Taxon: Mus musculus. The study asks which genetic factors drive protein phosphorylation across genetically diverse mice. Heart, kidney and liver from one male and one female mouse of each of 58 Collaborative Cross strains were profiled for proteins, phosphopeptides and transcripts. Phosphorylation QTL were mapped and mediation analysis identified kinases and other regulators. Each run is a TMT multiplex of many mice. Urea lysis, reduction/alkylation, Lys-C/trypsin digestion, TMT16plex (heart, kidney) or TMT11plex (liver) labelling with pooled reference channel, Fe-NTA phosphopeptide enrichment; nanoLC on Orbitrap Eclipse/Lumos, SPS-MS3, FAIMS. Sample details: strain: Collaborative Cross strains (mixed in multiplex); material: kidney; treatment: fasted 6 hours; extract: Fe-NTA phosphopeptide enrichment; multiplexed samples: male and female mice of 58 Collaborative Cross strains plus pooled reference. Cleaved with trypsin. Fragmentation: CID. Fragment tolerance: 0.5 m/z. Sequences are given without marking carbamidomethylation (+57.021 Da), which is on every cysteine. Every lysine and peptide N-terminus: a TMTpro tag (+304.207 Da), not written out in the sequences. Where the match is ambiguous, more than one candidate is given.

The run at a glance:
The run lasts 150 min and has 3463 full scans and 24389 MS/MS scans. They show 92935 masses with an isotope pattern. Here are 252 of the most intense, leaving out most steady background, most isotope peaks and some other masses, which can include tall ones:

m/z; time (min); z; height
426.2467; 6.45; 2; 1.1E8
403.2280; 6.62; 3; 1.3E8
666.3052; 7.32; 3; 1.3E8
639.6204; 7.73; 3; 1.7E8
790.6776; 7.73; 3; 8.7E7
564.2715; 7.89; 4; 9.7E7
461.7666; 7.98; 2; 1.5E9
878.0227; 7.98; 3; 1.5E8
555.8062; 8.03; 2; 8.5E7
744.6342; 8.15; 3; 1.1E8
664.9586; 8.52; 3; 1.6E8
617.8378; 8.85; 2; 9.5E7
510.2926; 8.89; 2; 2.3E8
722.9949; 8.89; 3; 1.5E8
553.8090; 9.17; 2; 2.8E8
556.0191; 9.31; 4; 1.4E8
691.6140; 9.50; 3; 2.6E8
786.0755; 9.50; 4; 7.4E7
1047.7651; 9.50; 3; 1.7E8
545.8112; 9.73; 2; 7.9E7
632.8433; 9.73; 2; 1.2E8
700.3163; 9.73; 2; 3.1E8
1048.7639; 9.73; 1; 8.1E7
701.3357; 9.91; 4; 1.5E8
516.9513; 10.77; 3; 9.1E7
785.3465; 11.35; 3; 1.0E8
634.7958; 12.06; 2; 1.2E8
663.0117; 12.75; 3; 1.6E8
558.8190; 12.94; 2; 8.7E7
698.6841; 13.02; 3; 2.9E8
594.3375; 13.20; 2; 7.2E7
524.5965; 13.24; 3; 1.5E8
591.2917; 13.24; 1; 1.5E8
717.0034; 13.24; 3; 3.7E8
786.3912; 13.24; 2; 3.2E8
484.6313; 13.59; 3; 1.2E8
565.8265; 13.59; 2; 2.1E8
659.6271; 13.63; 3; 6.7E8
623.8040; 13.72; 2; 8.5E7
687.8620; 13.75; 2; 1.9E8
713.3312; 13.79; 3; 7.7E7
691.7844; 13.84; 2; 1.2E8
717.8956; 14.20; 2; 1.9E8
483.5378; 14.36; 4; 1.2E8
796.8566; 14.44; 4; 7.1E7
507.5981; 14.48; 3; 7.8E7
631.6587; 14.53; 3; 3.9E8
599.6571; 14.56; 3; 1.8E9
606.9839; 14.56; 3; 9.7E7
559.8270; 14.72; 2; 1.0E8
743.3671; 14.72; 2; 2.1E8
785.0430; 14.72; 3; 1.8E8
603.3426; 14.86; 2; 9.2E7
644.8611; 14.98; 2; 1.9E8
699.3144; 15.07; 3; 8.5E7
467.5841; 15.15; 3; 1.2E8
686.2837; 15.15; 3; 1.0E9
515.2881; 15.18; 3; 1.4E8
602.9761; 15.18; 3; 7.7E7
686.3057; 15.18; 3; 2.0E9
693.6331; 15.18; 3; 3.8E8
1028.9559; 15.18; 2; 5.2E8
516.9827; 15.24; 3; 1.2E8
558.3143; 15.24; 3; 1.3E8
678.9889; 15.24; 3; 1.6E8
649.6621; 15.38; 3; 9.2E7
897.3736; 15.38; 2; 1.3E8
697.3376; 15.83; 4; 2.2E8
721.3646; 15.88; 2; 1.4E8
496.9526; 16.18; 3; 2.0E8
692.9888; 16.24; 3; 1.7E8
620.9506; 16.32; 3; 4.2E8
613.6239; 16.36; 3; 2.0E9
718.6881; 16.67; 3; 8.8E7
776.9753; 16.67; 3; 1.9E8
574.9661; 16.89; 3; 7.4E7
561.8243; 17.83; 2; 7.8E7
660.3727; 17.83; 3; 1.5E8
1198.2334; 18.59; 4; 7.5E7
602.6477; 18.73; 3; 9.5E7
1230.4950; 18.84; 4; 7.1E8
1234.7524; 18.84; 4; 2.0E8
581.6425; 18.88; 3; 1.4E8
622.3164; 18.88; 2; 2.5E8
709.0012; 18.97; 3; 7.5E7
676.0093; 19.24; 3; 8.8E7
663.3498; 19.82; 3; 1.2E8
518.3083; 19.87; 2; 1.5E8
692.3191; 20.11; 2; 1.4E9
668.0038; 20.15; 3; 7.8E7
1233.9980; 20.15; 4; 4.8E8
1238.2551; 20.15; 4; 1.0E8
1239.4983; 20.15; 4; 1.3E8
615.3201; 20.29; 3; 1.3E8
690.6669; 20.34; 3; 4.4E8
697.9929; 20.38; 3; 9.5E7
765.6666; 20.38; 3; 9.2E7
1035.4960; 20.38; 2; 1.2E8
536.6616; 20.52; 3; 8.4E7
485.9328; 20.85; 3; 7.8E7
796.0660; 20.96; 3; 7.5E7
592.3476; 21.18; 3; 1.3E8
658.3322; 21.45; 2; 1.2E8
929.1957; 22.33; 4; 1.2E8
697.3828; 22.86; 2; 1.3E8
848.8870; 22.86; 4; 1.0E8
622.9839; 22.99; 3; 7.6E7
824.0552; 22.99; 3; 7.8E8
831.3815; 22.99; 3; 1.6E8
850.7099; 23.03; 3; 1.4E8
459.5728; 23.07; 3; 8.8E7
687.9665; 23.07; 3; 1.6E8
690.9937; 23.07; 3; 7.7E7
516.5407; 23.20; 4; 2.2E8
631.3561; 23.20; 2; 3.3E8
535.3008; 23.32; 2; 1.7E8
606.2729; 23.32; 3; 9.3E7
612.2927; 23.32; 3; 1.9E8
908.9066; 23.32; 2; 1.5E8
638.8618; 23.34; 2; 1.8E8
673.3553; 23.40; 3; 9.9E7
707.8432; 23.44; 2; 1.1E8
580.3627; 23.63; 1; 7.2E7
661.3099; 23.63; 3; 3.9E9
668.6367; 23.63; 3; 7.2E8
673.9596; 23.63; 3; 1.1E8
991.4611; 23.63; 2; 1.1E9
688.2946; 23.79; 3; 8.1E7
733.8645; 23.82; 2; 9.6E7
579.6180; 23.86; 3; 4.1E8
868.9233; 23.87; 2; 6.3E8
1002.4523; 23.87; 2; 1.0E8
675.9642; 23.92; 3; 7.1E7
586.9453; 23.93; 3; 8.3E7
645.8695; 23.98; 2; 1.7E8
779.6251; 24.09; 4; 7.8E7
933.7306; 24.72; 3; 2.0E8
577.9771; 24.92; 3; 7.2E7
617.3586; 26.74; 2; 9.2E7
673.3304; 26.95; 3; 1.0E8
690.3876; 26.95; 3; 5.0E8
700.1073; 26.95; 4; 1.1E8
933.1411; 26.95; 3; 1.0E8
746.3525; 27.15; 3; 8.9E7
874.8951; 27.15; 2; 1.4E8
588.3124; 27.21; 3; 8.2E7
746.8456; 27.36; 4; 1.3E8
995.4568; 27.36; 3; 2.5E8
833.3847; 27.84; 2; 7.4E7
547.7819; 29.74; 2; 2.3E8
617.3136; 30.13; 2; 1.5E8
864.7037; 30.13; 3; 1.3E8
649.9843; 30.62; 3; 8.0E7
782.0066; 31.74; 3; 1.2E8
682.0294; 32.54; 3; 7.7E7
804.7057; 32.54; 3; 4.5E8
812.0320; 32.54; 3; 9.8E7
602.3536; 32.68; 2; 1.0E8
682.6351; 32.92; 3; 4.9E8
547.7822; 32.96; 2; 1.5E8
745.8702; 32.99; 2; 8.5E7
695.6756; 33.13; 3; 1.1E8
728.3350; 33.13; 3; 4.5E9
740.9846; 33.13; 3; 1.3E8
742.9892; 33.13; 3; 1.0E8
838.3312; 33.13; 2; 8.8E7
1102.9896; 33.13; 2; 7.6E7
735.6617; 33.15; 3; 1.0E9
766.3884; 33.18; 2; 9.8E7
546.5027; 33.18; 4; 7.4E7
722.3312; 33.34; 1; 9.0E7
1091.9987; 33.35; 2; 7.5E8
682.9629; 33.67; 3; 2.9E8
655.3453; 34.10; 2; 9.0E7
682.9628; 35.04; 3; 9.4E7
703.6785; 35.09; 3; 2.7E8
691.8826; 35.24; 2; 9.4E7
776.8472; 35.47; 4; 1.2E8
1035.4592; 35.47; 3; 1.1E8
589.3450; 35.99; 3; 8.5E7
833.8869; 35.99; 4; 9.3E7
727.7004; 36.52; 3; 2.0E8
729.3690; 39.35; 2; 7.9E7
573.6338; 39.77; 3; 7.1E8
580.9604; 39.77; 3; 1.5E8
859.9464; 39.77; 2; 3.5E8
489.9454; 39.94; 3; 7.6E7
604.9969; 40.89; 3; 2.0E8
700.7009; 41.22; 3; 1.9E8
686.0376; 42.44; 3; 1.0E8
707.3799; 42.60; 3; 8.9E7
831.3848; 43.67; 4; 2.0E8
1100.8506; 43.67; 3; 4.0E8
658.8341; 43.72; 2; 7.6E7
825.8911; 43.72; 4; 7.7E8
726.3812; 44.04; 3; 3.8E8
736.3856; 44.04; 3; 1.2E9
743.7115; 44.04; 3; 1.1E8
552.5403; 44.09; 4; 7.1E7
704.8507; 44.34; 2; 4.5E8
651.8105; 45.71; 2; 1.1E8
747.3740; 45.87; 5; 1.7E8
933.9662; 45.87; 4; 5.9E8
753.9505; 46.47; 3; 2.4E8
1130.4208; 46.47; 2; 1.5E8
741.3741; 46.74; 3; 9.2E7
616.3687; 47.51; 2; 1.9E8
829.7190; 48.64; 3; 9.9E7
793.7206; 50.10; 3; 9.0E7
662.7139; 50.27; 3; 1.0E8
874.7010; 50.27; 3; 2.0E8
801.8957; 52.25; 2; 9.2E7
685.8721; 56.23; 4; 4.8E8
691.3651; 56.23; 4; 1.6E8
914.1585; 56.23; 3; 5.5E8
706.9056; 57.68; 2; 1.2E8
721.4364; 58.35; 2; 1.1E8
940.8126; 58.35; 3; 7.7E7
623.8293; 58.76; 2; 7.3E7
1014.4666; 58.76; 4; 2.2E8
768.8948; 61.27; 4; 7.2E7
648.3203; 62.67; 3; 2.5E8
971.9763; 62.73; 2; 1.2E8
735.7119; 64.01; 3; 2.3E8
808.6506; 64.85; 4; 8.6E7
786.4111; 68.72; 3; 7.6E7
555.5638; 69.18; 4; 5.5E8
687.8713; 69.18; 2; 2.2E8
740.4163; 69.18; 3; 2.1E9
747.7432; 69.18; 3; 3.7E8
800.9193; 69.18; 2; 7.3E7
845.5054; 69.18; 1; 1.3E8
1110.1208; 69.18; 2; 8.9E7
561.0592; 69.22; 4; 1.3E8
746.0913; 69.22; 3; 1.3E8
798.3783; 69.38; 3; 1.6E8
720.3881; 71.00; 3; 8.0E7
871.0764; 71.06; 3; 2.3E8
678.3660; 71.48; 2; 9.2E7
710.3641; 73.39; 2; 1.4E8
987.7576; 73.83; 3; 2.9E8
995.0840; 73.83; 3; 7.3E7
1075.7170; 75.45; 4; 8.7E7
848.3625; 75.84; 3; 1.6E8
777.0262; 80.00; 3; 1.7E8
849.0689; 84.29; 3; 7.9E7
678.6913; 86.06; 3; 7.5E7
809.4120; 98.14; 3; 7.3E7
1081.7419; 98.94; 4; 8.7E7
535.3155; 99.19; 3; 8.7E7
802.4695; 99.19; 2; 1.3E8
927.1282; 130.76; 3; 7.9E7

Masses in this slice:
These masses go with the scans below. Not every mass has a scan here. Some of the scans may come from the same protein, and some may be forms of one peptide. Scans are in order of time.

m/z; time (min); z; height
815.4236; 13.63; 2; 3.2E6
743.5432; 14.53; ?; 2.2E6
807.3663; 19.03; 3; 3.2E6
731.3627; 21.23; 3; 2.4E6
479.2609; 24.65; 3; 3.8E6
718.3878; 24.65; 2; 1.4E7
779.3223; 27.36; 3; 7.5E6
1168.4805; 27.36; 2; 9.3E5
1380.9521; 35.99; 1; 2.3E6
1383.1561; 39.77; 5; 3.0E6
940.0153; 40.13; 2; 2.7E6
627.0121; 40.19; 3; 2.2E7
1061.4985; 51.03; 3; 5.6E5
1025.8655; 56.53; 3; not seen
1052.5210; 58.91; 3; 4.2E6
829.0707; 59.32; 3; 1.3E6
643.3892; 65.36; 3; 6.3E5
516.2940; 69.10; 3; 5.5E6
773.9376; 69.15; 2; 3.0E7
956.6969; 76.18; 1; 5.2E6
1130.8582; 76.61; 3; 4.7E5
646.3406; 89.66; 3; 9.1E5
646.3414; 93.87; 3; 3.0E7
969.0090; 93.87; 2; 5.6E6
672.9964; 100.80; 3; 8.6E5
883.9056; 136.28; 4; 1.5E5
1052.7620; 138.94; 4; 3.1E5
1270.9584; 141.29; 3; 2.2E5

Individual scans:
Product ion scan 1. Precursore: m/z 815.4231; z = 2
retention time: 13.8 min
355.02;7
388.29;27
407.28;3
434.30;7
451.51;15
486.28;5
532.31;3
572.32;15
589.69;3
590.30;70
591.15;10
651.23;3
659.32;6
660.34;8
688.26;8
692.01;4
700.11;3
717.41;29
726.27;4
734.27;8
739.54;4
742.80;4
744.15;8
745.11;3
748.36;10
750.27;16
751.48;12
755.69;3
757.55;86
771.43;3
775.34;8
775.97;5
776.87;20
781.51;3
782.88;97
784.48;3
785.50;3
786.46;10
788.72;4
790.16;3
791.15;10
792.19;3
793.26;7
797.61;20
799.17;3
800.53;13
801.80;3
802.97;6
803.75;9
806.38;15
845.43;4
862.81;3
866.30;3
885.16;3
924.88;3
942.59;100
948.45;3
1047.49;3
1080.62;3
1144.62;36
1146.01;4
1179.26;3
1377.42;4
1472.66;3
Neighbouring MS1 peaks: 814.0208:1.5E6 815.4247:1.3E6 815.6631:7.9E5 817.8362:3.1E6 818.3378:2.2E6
Peptide: ESS[Phospho]PPPAEK (80%) / ES[Phospho]SPPPAEK (15%)
From: B-cell linker protein (Blnk, Q9QUN3)
Assignments (first sequence): y_1 451.51, b_3-H3PO4 590.30, b_3-H3PO4 iso1 591.15, y_3 651.23, a_3 660.34, b_3 688.26, y_4 748.36, b_5-H3PO4 784.48, precursor-H2O^2+ 806.38, y_5 845.43, y_6 942.59

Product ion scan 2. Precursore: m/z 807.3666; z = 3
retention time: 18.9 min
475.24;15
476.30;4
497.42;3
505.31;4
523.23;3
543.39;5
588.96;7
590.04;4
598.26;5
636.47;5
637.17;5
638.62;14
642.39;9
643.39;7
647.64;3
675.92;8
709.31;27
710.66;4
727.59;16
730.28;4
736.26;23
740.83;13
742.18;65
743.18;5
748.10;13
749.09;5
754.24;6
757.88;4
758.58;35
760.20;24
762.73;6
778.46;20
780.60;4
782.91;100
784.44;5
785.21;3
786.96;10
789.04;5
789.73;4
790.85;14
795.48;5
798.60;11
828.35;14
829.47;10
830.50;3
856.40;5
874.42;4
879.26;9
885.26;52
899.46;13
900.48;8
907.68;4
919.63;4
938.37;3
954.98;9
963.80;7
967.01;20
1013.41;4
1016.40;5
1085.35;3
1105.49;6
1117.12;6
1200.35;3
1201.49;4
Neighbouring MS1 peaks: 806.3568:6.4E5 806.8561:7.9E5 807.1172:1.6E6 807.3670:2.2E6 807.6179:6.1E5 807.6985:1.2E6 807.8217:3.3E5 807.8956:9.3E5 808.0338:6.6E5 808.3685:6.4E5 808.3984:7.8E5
Peptide: not identified

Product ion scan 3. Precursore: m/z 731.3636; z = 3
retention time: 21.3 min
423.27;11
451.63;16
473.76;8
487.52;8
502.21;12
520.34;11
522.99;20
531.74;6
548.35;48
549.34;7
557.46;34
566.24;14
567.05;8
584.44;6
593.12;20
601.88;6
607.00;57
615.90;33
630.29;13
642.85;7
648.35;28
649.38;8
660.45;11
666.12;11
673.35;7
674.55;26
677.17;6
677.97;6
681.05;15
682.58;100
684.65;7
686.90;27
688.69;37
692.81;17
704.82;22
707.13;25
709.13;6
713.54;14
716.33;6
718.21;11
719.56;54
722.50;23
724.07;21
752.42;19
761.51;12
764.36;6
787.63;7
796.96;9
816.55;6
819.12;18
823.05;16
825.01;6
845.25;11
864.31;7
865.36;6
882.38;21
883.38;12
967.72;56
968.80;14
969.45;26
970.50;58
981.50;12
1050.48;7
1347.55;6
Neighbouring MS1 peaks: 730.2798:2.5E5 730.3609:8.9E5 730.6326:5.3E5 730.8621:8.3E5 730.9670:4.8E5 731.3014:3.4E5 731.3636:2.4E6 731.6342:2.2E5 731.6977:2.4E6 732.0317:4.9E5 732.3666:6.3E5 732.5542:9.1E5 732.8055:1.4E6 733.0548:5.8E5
Peptide: VRPASSAAS[Phospho]VYAGAGGSGSR (99%)
From: Keratin, type I cytoskeletal 18 (Krt18, P05784) (or a close relative)
Assignments: b_7^2+ 487.52, y_6-H2O 502.21, y_6 520.34, b_8^2+ 522.99, b_9-H3PO4^2+ 557.46, b_10-H3PO4^2+ 607.00, y_8-H2O 630.29, y_8 648.35, y_8 iso1 649.38, b_11-H3PO4^2+ 688.69, y_9 719.56, b_12-H3PO4^2+ or y_16-H2O^2+ 724.07, b_13-H3PO4^2+ 752.42, b_15-H3PO4^2+ 816.55, b_16-H3PO4^2+ 845.25, y_10 882.38, y_10 iso1 883.38, y_11 981.50, y_12-H3PO4 1050.48

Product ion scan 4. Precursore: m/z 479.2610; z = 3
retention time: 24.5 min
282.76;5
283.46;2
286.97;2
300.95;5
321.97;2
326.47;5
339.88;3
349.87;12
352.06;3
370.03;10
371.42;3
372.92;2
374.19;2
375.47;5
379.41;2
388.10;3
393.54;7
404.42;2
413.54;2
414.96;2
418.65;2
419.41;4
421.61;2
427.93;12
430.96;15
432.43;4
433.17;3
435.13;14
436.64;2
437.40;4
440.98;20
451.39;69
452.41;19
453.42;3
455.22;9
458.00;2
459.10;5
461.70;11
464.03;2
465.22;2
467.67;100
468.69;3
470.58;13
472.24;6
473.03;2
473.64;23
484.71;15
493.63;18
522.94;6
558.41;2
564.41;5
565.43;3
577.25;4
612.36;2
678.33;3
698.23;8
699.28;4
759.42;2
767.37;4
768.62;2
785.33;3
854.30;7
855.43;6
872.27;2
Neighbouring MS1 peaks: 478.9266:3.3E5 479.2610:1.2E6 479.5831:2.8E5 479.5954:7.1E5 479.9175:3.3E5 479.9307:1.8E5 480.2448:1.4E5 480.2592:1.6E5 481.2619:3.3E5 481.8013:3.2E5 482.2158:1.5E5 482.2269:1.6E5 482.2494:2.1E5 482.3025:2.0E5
Peptide: S[Phospho]PESSIK (90%) / S[Phospho]PESSLK (10%)
From: REST corepressor 1 (Rcor1, Q8CFE3)
Assignments (first sequence): b_3^2+ 349.87, y_4^2+ 370.03, b_5-H2O^2+ 427.93, y_1 451.39, y_1 iso1 452.41, b_1 472.24, b_6-H2O^2+ or b_6-NH3^2+ 484.71, b_6^2+ 493.63, y_2 564.41, b_3 698.23, b_3 iso1 699.28, b_4 785.33, b_5 872.27

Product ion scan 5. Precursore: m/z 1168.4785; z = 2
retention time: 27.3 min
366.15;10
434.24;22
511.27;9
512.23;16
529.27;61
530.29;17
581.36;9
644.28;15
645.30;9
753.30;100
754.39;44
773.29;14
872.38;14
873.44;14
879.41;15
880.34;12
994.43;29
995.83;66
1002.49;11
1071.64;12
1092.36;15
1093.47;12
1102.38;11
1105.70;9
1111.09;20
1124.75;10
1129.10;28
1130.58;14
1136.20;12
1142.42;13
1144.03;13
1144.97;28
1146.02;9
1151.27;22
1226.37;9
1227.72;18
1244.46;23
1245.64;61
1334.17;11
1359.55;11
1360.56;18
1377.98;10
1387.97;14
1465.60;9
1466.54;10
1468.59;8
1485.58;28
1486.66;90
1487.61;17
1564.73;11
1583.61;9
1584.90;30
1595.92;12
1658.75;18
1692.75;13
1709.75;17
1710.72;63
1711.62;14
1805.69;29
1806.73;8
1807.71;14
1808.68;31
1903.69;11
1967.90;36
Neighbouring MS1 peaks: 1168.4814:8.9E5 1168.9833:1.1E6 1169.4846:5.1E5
Peptide: EFGDGS[Phospho]DENEVEDQEPR (99%)
From: DnaJ homolog subfamily C member 21 (Dnajc21, E9Q8D0)
Assignments: b_1 434.24, y_4-H2O 511.27, y_4-NH3 512.23, y_4 529.27, y_4 iso1 530.29, b_2 581.36, y_5 644.28, b_4 753.30, b_4 iso1 754.39, y_6 773.29, y_7 872.38, b_6-H3PO4 879.41, b_7-H3PO4 994.43, b_7 1092.36, b_7 iso1 1093.47, y_10 1244.46, y_11 1359.55, b_11-H3PO4 1465.60, b_11-H3PO4 iso1 1466.54, y_13-H3PO4 1485.58, y_13 1583.61, b_12 1692.75, b_13-H3PO4 1709.75, b_13 1807.71

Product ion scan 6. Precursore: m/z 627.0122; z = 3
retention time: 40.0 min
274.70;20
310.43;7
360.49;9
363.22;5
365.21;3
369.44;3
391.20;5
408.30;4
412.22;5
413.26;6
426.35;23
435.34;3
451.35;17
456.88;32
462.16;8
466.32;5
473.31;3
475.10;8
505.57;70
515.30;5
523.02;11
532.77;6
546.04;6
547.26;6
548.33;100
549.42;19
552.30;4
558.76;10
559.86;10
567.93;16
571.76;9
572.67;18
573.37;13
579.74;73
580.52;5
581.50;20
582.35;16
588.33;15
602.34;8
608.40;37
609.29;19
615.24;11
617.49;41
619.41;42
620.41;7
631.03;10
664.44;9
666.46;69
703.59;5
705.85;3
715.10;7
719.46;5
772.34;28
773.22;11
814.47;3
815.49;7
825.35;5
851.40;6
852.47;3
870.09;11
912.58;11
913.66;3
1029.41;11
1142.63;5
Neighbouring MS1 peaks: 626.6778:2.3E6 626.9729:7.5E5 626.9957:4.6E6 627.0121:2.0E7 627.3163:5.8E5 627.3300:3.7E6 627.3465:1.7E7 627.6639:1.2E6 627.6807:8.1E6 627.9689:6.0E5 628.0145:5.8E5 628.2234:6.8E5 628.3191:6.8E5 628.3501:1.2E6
Peptide: PAETS[Phospho]PPPVAPK (90%)
Assignments: y_2^2+ 274.70, y_5^2+ 408.30, b_6-H3PO4^2+ 435.34, y_1 451.35, y_6^2+ 456.88, b_2 473.31, y_7^2+ 505.57, y_2 548.33, y_2 iso1 549.42, b_8^2+ 581.50, b_3 602.34, b_10-H3PO4^2+ 617.49, y_3 619.41, y_3 iso1 620.41, b_9^2+ 631.03, b_10^2+ 666.46, b_11-H2O^2+ 705.85, b_11^2+ 715.10, b_5-H3PO4 772.34, b_5-H3PO4 iso1 773.22, y_5 815.49, y_6 912.58, y_6 iso1 913.66

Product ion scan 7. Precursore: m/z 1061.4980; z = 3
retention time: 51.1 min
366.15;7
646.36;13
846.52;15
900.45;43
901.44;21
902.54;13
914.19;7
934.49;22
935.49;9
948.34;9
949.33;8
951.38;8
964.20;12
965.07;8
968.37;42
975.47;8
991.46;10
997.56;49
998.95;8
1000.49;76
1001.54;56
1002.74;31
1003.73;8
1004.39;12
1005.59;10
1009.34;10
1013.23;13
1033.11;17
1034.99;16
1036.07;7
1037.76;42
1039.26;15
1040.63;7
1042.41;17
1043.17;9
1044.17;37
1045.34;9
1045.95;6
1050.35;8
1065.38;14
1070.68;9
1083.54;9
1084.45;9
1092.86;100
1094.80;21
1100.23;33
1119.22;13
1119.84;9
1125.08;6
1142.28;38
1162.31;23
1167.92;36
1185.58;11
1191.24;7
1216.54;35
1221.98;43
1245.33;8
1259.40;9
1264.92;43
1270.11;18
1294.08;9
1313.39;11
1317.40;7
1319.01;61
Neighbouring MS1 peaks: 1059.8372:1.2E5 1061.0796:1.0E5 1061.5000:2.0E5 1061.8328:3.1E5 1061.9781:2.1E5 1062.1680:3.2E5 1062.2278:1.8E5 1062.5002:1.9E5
Peptide: NLNPSAVPSPETQNLS[Phospho]QSTEEEEAAR (25%) / NLNPSAVPS[Phospho]PETQNLSQSTEEEEAAR (20%) / NLNPSAVPSPETQNLSQS[Phospho]TEEEEAAR (10%)
From: CMRF35-like molecule 9 (Cd300lg, Q1ERP8), if the peptide is right
Assignments (first sequence): b_3 646.36, y_8 934.49, y_8 iso1 935.49, y_16^2+ 951.38, b_16-H3PO4^2+ 968.37, b_7 1000.49, b_7 iso1 1001.54, y_9-NH3 1004.39, b_18^2+ 1125.08, b_20-H3PO4^2+ 1191.24

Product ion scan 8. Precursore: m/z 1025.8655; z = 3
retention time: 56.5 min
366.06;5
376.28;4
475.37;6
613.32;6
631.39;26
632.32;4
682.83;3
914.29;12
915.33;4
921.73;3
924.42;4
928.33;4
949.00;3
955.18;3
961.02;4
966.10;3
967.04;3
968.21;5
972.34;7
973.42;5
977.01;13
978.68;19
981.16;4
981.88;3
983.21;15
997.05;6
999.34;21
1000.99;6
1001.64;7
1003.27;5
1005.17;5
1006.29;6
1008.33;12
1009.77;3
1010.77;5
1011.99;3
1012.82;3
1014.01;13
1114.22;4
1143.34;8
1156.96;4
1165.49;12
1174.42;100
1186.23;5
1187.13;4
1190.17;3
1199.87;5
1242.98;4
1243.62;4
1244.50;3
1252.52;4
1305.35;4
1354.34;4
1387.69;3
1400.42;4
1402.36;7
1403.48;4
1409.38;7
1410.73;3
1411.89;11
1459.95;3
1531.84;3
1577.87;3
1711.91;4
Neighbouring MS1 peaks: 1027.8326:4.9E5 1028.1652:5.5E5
Peptide: AVSS[Phospho]PPTSPRPGSAATISSSASNIVPPR (50%) / AVSSPPTS[Phospho]PRPGSAATISSSASNIVPPR (30%)
From: Signal recognition particle subunit SRP72 (Srp72, F8VQC1), if the peptide is right
Assignments (first sequence): b_1 376.28, b_2 475.37, b_4-H3PO4 631.39, b_4-H3PO4 iso1 632.32, y_20^2+ 983.21, y_24-H2O^2+ or y_24-NH3^2+ 1165.49, y_24^2+ 1174.42, b_25-H3PO4^2+ 1305.35, b_27-H3PO4^2+ 1402.36, y_18 1711.91

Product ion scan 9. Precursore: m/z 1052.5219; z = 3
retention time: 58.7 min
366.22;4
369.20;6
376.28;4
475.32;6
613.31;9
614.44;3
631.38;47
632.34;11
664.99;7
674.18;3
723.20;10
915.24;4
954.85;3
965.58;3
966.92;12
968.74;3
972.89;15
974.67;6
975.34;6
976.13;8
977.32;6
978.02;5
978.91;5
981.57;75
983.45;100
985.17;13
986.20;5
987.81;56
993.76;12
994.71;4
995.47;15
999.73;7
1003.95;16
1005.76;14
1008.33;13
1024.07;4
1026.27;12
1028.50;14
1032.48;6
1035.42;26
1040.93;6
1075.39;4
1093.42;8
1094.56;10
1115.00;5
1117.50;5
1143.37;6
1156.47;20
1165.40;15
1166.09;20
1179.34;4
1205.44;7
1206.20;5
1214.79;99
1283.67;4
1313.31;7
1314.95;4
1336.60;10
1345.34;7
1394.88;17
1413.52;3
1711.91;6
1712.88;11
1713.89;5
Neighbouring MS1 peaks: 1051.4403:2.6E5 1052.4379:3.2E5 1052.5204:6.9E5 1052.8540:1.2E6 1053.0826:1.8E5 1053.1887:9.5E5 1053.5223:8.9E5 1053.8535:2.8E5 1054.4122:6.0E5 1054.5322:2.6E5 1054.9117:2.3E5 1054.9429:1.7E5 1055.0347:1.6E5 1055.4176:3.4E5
Peptide: AVSSPPTS[Phospho]PRPGSAATISSSAS[Phospho]NIVPPR (10%) / AVSS[Phospho]PPTS[Phospho]PRPGSAATISSSASNIVPPR (10%) / AVSS[Phospho]PPTSPRPGSAATISSSAS[Phospho]NIVPPR (5%) / AVSSPPTS[Phospho]PRPGSAATISSS[Phospho]ASNIVPPR (5%)
From: Signal recognition particle subunit SRP72 (Srp72, F8VQC1), if the peptide is right
Assignments (first sequence): y_3 369.20, b_1 376.28, b_2 475.32, b_4-H2O 631.38, b_4-H2O iso1 632.34, y_19-H2O^2+ 965.58, b_17-H2O^2+ or b_17-NH3^2+ 972.89, b_18-H3PO4^2+ 976.13, b_17^2+ 981.57, b_8-H2O 1093.42, a_10 or b_24-NH3^2+ 1336.60, b_25-H3PO4^2+ 1345.34

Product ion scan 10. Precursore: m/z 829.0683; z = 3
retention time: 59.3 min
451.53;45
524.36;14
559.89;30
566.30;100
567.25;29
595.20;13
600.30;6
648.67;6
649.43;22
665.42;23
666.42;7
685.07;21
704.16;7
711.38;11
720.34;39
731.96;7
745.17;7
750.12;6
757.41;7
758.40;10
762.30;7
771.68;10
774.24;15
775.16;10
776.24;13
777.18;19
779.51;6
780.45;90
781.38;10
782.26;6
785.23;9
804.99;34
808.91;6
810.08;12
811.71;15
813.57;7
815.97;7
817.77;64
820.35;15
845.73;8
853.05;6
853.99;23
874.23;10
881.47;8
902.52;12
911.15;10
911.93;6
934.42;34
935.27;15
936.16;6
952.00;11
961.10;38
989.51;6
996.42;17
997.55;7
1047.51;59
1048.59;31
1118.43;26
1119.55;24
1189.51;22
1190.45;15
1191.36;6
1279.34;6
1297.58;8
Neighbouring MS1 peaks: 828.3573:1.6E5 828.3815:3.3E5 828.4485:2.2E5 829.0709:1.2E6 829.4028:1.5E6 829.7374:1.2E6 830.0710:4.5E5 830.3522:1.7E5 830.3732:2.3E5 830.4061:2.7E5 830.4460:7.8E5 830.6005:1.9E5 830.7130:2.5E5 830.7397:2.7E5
Peptide: GSY[Phospho]EIIAANGEDTDVDK (95%)
From: Coagulation factor V (F5, O88783)
Assignments: b_6^2+ 524.36, b_7^2+ 559.89, y_2 566.30, y_2 iso1 567.25, b_8^2+ 595.20, y_9^2+ 648.67, y_3 665.42, y_3 iso1 666.42, y_11^2+ 720.34, y_12^2+ 776.24, y_4 780.45, y_4 iso1 781.38, y_5 881.47, b_14^2+ 911.15, b_5 934.42, b_5 iso1 935.27, y_6 996.42, y_6 iso1 997.55, b_6 1047.51, b_6 iso1 1048.59, b_7 1118.43, b_7 iso1 1119.55, b_8 1189.51, b_8 iso1 1190.45

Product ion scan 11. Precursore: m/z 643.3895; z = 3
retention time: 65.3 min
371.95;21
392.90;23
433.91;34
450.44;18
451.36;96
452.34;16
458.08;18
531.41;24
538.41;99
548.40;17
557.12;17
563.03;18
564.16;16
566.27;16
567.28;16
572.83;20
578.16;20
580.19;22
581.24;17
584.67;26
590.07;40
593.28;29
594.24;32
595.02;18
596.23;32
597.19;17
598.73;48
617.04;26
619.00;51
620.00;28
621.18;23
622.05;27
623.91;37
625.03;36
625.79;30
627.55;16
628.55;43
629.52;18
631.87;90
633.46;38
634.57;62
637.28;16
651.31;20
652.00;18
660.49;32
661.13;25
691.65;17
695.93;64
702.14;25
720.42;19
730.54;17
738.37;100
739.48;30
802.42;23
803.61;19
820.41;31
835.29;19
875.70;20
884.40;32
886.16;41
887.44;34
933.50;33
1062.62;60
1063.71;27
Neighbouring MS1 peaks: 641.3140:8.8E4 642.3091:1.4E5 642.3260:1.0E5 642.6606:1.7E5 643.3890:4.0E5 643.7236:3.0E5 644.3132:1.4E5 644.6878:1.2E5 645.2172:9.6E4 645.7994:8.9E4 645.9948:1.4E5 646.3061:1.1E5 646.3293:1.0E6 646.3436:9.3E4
Peptide: LATFEEGRRLK (55%)
From: Cilia- and flagella-associated protein 45 (Cfap45, Q9D9U9), if the peptide is right
Assignments: b_5^2+ 433.91, y_1 451.36, y_1 iso1 452.34, y_7^2+ 596.23, y_3 or y_9^2+ 720.42, b_10-H2O^2+ 730.54, y_5 933.50, y_6 1062.62, y_6 iso1 1063.71

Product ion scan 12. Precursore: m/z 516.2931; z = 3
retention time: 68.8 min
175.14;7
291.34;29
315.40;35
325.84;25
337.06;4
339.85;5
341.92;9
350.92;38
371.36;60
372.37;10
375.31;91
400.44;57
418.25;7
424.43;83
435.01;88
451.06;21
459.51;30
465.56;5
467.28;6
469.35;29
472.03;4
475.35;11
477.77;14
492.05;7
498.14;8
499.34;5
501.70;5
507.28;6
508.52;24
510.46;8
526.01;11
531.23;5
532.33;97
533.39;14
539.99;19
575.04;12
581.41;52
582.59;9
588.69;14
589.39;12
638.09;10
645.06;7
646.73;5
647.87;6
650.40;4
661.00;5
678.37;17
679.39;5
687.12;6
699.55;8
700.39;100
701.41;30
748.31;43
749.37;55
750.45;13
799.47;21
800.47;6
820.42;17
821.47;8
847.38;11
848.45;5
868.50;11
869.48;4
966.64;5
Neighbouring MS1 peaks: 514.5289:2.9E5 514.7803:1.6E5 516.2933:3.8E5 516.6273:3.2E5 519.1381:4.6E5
Peptide: LGGPAVS[Phospho]PLPVR (99%)
From: Sodium-dependent phosphate transport protein 2A (Slc34a1, Q60825)
Assignments: y_1 175.14, y_5^2+ 291.34, b_4^2+ 315.40, y_6-H3PO4^2+ 325.84, b_5^2+ 350.92, y_3 371.36, y_3 iso1 372.37, b_6^2+ 400.44, b_1 418.25, y_7^2+ 424.43, b_7-H3PO4^2+ 435.01, y_9-H3PO4^2+ or y_8^2+ 459.51, y_4-NH3 467.28, b_2 475.35, y_9^2+ 508.52, b_3 or b_8^2+ 532.33, b_9-H3PO4^2+ 539.99, y_5 581.41, y_5 iso1 582.59, b_9^2+ or b_10-H3PO4^2+ 588.69, b_11-H3PO4^2+ 638.09, y_6-H3PO4 650.40, b_5 700.39, b_5 iso1 701.41, y_6 748.31, b_6 799.47, b_6 iso1 800.47, y_8-H3PO4 820.42, y_8-H3PO4 iso1 821.47, y_7 847.38, y_7 iso1 848.45, b_7-H3PO4 868.50, b_7-H3PO4 iso1 869.48

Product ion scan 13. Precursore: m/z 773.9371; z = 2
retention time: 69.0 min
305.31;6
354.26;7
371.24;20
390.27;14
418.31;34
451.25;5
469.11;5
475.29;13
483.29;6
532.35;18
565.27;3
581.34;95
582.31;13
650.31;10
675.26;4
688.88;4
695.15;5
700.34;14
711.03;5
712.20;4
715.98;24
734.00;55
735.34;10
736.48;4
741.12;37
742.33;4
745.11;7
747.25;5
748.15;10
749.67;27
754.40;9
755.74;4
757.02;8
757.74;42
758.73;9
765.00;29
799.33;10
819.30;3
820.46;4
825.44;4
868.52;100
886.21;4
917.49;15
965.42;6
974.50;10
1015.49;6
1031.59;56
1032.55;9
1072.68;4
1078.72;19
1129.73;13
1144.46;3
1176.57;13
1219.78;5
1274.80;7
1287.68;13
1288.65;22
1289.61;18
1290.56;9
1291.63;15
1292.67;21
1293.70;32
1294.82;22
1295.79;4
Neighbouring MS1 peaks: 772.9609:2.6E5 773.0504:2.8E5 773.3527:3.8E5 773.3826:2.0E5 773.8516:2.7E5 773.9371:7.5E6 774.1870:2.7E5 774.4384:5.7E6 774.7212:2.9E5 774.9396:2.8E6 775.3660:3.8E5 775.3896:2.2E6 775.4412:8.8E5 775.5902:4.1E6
The same neutral mass as scan 12, in a different charge state and at about the same time. Recurring here: that scan's b_1, b_2, b_5, y_3 and y_5.
Peptide: LGGPAVS[Phospho]PLPVR (99%)
From: Sodium-dependent phosphate transport protein 2A (Slc34a1, Q60825)
Assignments: y_3-NH3 354.26, y_3 371.24, a_1 390.27, b_1 418.31, b_2 475.29, b_3 532.35, y_11^2+ 565.27, y_5 581.34, y_5 iso1 582.31, y_6-H3PO4 650.31, b_5 700.34, precursor-H2O^2+ 765.00, y_8-H3PO4 820.46, b_7-H3PO4 868.52, y_9-H3PO4 917.49, y_10-H3PO4 974.50, y_9 1015.49, y_11-H3PO4 1031.59, y_11-H3PO4 iso1 1032.55, y_10 1072.68, b_9-H3PO4 1078.72, y_11 1129.73, b_9 1176.57, b_11-H3PO4 1274.80

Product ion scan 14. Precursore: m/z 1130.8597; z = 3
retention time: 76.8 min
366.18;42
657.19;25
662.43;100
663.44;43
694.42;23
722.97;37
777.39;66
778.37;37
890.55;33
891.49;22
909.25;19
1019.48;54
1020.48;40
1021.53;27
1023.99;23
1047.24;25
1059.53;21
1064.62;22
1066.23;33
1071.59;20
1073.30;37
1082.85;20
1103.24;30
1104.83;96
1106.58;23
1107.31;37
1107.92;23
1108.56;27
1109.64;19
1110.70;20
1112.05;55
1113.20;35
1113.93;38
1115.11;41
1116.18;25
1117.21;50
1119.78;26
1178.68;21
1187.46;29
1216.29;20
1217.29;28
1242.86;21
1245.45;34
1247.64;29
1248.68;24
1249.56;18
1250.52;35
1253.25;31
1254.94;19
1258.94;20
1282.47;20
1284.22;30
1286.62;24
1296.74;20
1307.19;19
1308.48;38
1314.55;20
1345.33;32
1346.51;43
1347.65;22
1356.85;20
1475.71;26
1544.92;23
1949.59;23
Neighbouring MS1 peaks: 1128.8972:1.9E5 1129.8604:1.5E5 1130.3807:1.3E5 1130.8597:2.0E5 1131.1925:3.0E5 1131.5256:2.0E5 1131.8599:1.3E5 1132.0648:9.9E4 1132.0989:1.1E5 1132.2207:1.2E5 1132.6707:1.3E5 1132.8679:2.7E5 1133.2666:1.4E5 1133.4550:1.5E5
Peptide: EES[Phospho]EDELEETNGSNPVDIEIDPNK (75%) / EESEDELEETNGS[Phospho]NPVDIEIDPNK (15%)
From: REST corepressor 1 (Rcor1, Q8CFE3)
Assignments (first sequence): y_3 662.43, y_3 iso1 663.44, y_4 777.39, y_4 iso1 778.37, y_5 890.55, y_5 iso1 891.49, y_6 1019.48, y_6 iso1 1020.48, b_6 1103.24, b_7 1216.29, y_8 1247.64, y_8 iso1 1248.68, b_20-H3PO4^2+ 1258.94, b_8 1345.33, y_9 1346.51, y_9 iso1 1347.65

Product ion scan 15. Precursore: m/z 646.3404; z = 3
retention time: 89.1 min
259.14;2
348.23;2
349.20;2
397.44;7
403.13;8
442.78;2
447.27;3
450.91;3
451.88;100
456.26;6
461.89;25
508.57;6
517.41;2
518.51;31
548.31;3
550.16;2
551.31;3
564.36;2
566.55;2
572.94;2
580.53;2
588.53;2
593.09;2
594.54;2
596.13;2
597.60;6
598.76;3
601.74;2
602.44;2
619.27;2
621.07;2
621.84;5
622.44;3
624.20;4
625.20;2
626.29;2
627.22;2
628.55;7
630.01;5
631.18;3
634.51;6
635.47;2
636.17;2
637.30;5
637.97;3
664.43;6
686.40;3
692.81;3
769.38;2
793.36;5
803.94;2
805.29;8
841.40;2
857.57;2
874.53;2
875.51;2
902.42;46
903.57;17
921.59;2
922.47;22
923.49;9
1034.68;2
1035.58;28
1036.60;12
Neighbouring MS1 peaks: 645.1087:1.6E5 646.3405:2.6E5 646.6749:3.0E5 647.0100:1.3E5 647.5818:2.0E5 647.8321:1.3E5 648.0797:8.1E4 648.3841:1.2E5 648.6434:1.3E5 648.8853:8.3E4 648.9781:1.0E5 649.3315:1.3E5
Peptide: VFLEELPPAT[Phospho]PSPR (90%) / VFLEELPPATPS[Phospho]PR (10%)
From: Sodium-dependent phosphate transport protein 2A (Slc34a1, Q60825)
Assignments (first sequence): y_7^2+ 403.13, y_8^2+ 451.88, y_4 456.26, b_5^2+ 461.89, b_6^2+ 518.51, b_2 551.31, b_3 664.43, b_4 793.36, y_7 805.29, y_8 902.42, y_8 iso1 903.57, b_5 922.47, b_5 iso1 923.49, b_6 1035.58, b_6 iso1 1036.60

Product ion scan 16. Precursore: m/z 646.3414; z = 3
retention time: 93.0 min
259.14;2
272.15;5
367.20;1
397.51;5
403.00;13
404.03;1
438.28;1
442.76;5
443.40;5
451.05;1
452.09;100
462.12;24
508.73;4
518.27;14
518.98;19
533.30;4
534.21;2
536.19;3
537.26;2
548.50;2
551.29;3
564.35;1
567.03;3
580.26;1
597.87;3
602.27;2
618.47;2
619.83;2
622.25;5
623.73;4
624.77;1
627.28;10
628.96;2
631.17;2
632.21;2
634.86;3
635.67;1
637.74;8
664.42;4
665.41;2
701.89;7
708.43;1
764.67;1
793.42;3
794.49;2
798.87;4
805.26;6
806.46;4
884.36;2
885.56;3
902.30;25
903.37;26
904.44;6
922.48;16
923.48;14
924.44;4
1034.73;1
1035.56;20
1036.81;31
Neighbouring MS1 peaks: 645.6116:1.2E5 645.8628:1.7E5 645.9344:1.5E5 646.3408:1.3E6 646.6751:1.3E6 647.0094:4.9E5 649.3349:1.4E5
Same precursor as scan 15, but 4 min later. A modification may sit on another residue here, which would move the fragments between the two sites. Recurring here: scan 15's b_2, b_3, b_4, b_5, b_6, y_7, y_8 and y_8^2+.
Peptide: VFLEELPPATPS[Phospho]PR (95%)
From: Sodium-dependent phosphate transport protein 2A (Slc34a1, Q60825)
Assignments: y_2 272.15, y_7^2+ or y_8-H3PO4^2+ 403.00, y_8^2+ 452.09, y_4-H2O or b_6^2+ 518.27, b_2-H2O 533.30, y_4 536.19, b_2 551.29, b_7^2+ 567.03, b_3 664.42, b_3 iso1 665.41, b_4 793.42, b_4 iso1 794.49, y_7 805.26, y_8-H2O 884.36, y_8 902.30, b_5 922.48, b_6 1035.56

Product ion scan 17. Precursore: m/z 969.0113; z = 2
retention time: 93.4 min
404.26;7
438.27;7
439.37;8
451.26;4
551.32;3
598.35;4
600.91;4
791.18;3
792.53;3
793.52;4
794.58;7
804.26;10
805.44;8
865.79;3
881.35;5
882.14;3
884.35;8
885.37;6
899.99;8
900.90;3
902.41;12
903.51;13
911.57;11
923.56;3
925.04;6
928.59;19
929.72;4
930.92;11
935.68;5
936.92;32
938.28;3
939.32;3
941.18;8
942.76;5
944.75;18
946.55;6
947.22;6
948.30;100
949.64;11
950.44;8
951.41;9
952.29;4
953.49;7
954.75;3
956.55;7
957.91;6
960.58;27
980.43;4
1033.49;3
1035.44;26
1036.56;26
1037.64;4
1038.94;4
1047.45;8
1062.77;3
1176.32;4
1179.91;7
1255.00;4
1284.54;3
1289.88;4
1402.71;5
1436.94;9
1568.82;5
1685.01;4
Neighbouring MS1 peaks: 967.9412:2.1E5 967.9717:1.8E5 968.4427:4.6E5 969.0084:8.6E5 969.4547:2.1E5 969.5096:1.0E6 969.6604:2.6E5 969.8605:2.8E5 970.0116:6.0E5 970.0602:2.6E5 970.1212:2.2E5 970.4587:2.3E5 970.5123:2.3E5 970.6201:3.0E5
Same neutral mass as scan 16, in a different charge state and at about the same time. The peaks in common include that scan's b_2, b_4, b_6 and y_8.
Peptide: VFLEELPPATPS[Phospho]PR (75%) / VFLEELPPAT[Phospho]PSPR (25%)
From: Sodium-dependent phosphate transport protein 2A (Slc34a1, Q60825)
Assignments (first sequence): b_1 404.26, y_4-H3PO4 438.27, b_2 551.32, b_4 793.52, y_8-H3PO4 804.26, y_8-H2O 884.35, y_8 902.41, b_6 1035.44

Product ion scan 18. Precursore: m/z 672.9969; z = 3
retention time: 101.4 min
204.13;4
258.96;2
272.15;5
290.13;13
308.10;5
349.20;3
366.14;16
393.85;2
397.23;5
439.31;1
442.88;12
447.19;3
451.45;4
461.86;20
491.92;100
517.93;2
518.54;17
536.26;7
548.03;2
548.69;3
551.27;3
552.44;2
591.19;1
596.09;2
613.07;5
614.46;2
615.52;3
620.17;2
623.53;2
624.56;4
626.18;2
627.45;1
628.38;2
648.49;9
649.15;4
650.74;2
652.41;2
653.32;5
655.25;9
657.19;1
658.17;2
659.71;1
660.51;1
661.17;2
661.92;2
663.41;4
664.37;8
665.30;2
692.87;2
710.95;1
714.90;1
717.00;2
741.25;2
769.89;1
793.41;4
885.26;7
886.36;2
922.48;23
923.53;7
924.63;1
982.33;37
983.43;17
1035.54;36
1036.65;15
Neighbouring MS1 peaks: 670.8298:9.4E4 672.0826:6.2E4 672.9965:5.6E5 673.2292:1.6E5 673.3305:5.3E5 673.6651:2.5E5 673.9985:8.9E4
Relative to scan 16, the neutral mass is about 79.97 Da heavier. Recurring here: that scan's b_2, b_3, b_4, b_5, b_6, y_2 and y_4. Moved by the same mass, divided by the ion's charge: that scan's y_7 to 885.26, y_8 to 982.33, y_8^2+ to 491.92.
Peptide: VFLEELPPAT[Phospho]PS[Phospho]PR (99%)
From: Sodium-dependent phosphate transport protein 2A (Slc34a1, Q60825)
Assignments: y_2 272.15, y_8-H3PO4^2+ or y_7^2+ 442.88, b_5^2+ 461.86, y_8^2+ 491.92, b_6^2+ 518.54, y_4 536.26, b_2 551.27, b_8^2+ 615.52, b_9^2+ 650.74, b_3 664.37, b_3 iso1 665.30, b_4 793.41, y_7 885.26, y_7 iso1 886.36, b_5 922.48, b_5 iso1 923.53, y_8 982.33, y_8 iso1 983.43, b_6 1035.54, b_6 iso1 1036.65

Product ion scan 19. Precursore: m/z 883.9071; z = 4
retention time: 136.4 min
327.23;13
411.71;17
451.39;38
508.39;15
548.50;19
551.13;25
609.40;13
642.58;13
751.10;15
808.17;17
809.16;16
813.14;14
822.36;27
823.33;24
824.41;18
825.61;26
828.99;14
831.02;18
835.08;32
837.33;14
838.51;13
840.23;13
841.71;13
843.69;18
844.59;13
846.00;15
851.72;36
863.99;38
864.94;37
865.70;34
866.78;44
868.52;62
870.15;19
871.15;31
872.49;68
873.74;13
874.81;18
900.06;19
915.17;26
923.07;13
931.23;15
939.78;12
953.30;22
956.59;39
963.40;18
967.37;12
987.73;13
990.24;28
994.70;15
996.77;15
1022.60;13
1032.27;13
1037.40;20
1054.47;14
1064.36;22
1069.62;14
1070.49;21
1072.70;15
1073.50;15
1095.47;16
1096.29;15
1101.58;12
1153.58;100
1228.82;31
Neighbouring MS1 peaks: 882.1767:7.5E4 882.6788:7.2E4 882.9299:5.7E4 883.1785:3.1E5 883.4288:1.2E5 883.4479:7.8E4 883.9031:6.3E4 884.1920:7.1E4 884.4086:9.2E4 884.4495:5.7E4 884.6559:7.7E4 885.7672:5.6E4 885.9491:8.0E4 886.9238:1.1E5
Peptide: ANFNAMFQPSFPTEGPGFS[Phospho]PSSHCLLPNP (25%) / ANFNAMFQPS[Phospho]FPTEGPGFSPSSHCLLPNP (10%) / ANFNAMFQPSFPT[Phospho]EGPGFSPSSHCLLPNP (5%)
From: General transcription factor 3C polypeptide 2 (Gtf3c2, D3Z7I0), if the peptide is right
Assignments (first sequence): y_3 327.23, a_3 609.40, b_5 822.36, b_6 953.30, y_18^2+ 987.73

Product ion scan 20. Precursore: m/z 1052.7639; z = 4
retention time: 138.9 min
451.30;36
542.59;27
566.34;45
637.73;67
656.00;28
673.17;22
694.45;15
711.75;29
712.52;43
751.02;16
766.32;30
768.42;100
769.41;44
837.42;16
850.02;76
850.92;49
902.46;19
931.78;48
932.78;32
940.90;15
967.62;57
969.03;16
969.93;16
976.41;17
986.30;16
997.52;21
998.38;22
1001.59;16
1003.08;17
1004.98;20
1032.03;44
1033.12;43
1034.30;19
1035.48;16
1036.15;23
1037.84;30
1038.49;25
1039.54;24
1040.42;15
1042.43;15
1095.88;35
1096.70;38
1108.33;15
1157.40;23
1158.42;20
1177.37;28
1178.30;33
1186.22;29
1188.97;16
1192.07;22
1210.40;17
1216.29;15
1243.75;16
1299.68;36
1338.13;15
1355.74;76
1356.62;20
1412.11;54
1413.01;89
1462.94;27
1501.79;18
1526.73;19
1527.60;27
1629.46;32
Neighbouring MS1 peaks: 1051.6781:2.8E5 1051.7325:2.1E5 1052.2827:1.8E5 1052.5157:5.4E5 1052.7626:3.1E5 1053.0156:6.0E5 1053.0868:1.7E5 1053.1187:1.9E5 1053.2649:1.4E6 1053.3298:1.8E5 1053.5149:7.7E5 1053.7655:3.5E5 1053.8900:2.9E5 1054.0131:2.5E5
Peptide: HPYFYAPELLYYAEQYNEILTQCCAEADK (99%)
From: Albumin (Alb, P07724)
Assignments: y_1 451.30, b_6^2+ 542.59, y_2 566.34, y_4 766.32, b_10^2+ 768.42, y_5 837.42, b_11^2+ 850.02, b_12^2+ 931.78, y_6 997.52, b_15^2+ 1095.88, y_7 1157.40, y_7 iso1 1158.42, b_16^2+ 1177.37, b_20^2+ 1412.11, b_22^2+ 1526.73

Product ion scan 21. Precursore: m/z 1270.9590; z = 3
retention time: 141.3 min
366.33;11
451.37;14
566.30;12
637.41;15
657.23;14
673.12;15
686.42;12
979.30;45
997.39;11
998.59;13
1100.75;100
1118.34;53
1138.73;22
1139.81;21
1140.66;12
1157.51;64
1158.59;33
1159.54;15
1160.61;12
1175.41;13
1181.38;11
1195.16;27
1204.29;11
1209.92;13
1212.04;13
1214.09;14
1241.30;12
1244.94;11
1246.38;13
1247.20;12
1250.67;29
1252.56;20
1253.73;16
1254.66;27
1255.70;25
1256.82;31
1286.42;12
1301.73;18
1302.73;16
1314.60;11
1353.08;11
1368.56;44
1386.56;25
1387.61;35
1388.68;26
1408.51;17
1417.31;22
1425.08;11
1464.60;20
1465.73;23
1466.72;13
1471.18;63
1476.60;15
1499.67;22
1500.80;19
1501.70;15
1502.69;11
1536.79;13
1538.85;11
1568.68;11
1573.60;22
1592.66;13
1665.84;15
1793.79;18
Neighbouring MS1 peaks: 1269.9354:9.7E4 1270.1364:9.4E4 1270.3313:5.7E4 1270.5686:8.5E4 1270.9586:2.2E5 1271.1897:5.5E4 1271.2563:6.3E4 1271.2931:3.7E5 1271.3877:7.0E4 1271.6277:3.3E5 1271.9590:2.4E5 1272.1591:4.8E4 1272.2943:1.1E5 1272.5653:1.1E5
Relative to scan 20, this peptide measures about 397.17 Da lighter. Recurring here: that scan's y_1, y_2, y_6 and y_7.
Peptide: FYAPELLYYAEQYNEILTQCCAEADK (90%)
From: Albumin (Alb, P07724)
Assignments: y_1 451.37, y_2 566.30, y_3 637.41, b_3 686.42, y_6 997.39, y_16^2+ or b_7 1138.73, y_7 1157.51, y_7 iso1 1158.59, b_17-H2O^2+ 1204.29, b_18-H2O^2+ 1254.66, b_8 1301.73, b_8 iso1 1302.73, y_9-H2O 1368.56, y_9 1386.56, b_9 1464.60, b_9 iso1 1465.73, y_10 1499.67, y_10 iso1 1500.80

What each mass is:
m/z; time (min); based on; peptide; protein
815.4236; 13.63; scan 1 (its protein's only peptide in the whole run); ESS[Phospho]PPPAEK (site uncertain); Blnk (rests on one peptide)
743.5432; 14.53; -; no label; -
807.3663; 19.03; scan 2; no label; -
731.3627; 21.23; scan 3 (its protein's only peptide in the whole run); VRPASSAAS[Phospho]VYAGAGGSGSR; Krt18 (or a close relative) (rests on one peptide)
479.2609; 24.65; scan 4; S[Phospho]PESSIK; Rcor1
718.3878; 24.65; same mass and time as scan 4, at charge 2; S[Phospho]PESSIK; Rcor1
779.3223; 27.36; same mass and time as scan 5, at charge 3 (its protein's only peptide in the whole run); EFGDGS[Phospho]DENEVEDQEPR; Dnajc21 (rests on one peptide)
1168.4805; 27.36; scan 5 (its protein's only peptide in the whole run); EFGDGS[Phospho]DENEVEDQEPR; Dnajc21 (rests on one peptide)
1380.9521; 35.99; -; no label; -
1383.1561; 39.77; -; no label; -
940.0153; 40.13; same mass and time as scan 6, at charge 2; PAETS[Phospho]PPPVAPK; -
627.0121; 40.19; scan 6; PAETS[Phospho]PPPVAPK; -
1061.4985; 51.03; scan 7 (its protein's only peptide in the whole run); NLNPSAVPSPETQNLS[Phospho]QSTEEEEAAR (only a guess); Cd300lg, if the peptide is right (rests on one peptide)
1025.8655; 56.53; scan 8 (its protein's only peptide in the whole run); AVSS[Phospho]PPTSPRPGSAATISSSASNIVPPR (uncertain); Srp72, if the peptide is right (rests on one peptide)
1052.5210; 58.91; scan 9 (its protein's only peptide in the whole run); AVSSPPTS[Phospho]PRPGSAATISSSAS[Phospho]NIVPPR (only a guess); Srp72, if the peptide is right (rests on one peptide)
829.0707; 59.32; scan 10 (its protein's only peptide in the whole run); GSY[Phospho]EIIAANGEDTDVDK; F5 (rests on one peptide)
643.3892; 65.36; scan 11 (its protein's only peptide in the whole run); LATFEEGRRLK (uncertain); Cfap45, if the peptide is right (rests on one peptide)
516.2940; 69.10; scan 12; LGGPAVS[Phospho]PLPVR; Slc34a1
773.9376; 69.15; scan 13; LGGPAVS[Phospho]PLPVR; Slc34a1
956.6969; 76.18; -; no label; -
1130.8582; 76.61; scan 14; EES[Phospho]EDELEETNGSNPVDIEIDPNK (site uncertain); Rcor1
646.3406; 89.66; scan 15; VFLEELPPAT[Phospho]PSPR (site uncertain); Slc34a1
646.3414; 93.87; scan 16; VFLEELPPATPS[Phospho]PR; Slc34a1
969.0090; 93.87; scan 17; VFLEELPPATPS[Phospho]PR (site uncertain); Slc34a1
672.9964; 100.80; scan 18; VFLEELPPAT[Phospho]PS[Phospho]PR; Slc34a1
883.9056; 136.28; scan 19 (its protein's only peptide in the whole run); ANFNAMFQPSFPTEGPGFS[Phospho]PSSHCLLPNP (only a guess); Gtf3c2, if the peptide is right (rests on one peptide)
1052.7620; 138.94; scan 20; HPYFYAPELLYYAEQYNEILTQCCAEADK; Alb
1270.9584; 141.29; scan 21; FYAPELLYYAEQYNEILTQCCAEADK; Alb

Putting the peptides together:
- Scans 4 and 14: 2 peptides of REST corepressor 1 (Rcor1, Q8CFE3). These scans cover residues 252-275 and 454-460 of its 480 residues.
- Scans 12, 13, 15, 16, 17 and 18: 2 peptides of Sodium-dependent phosphate transport protein 2A (Slc34a1, Q60825). These scans cover residues 8-19 and 612-625 of its 637 residues.
- Scans 20 and 21: 2 peptides of Albumin (Alb, P07724). These scans cover residues 170-198 of its 608 residues.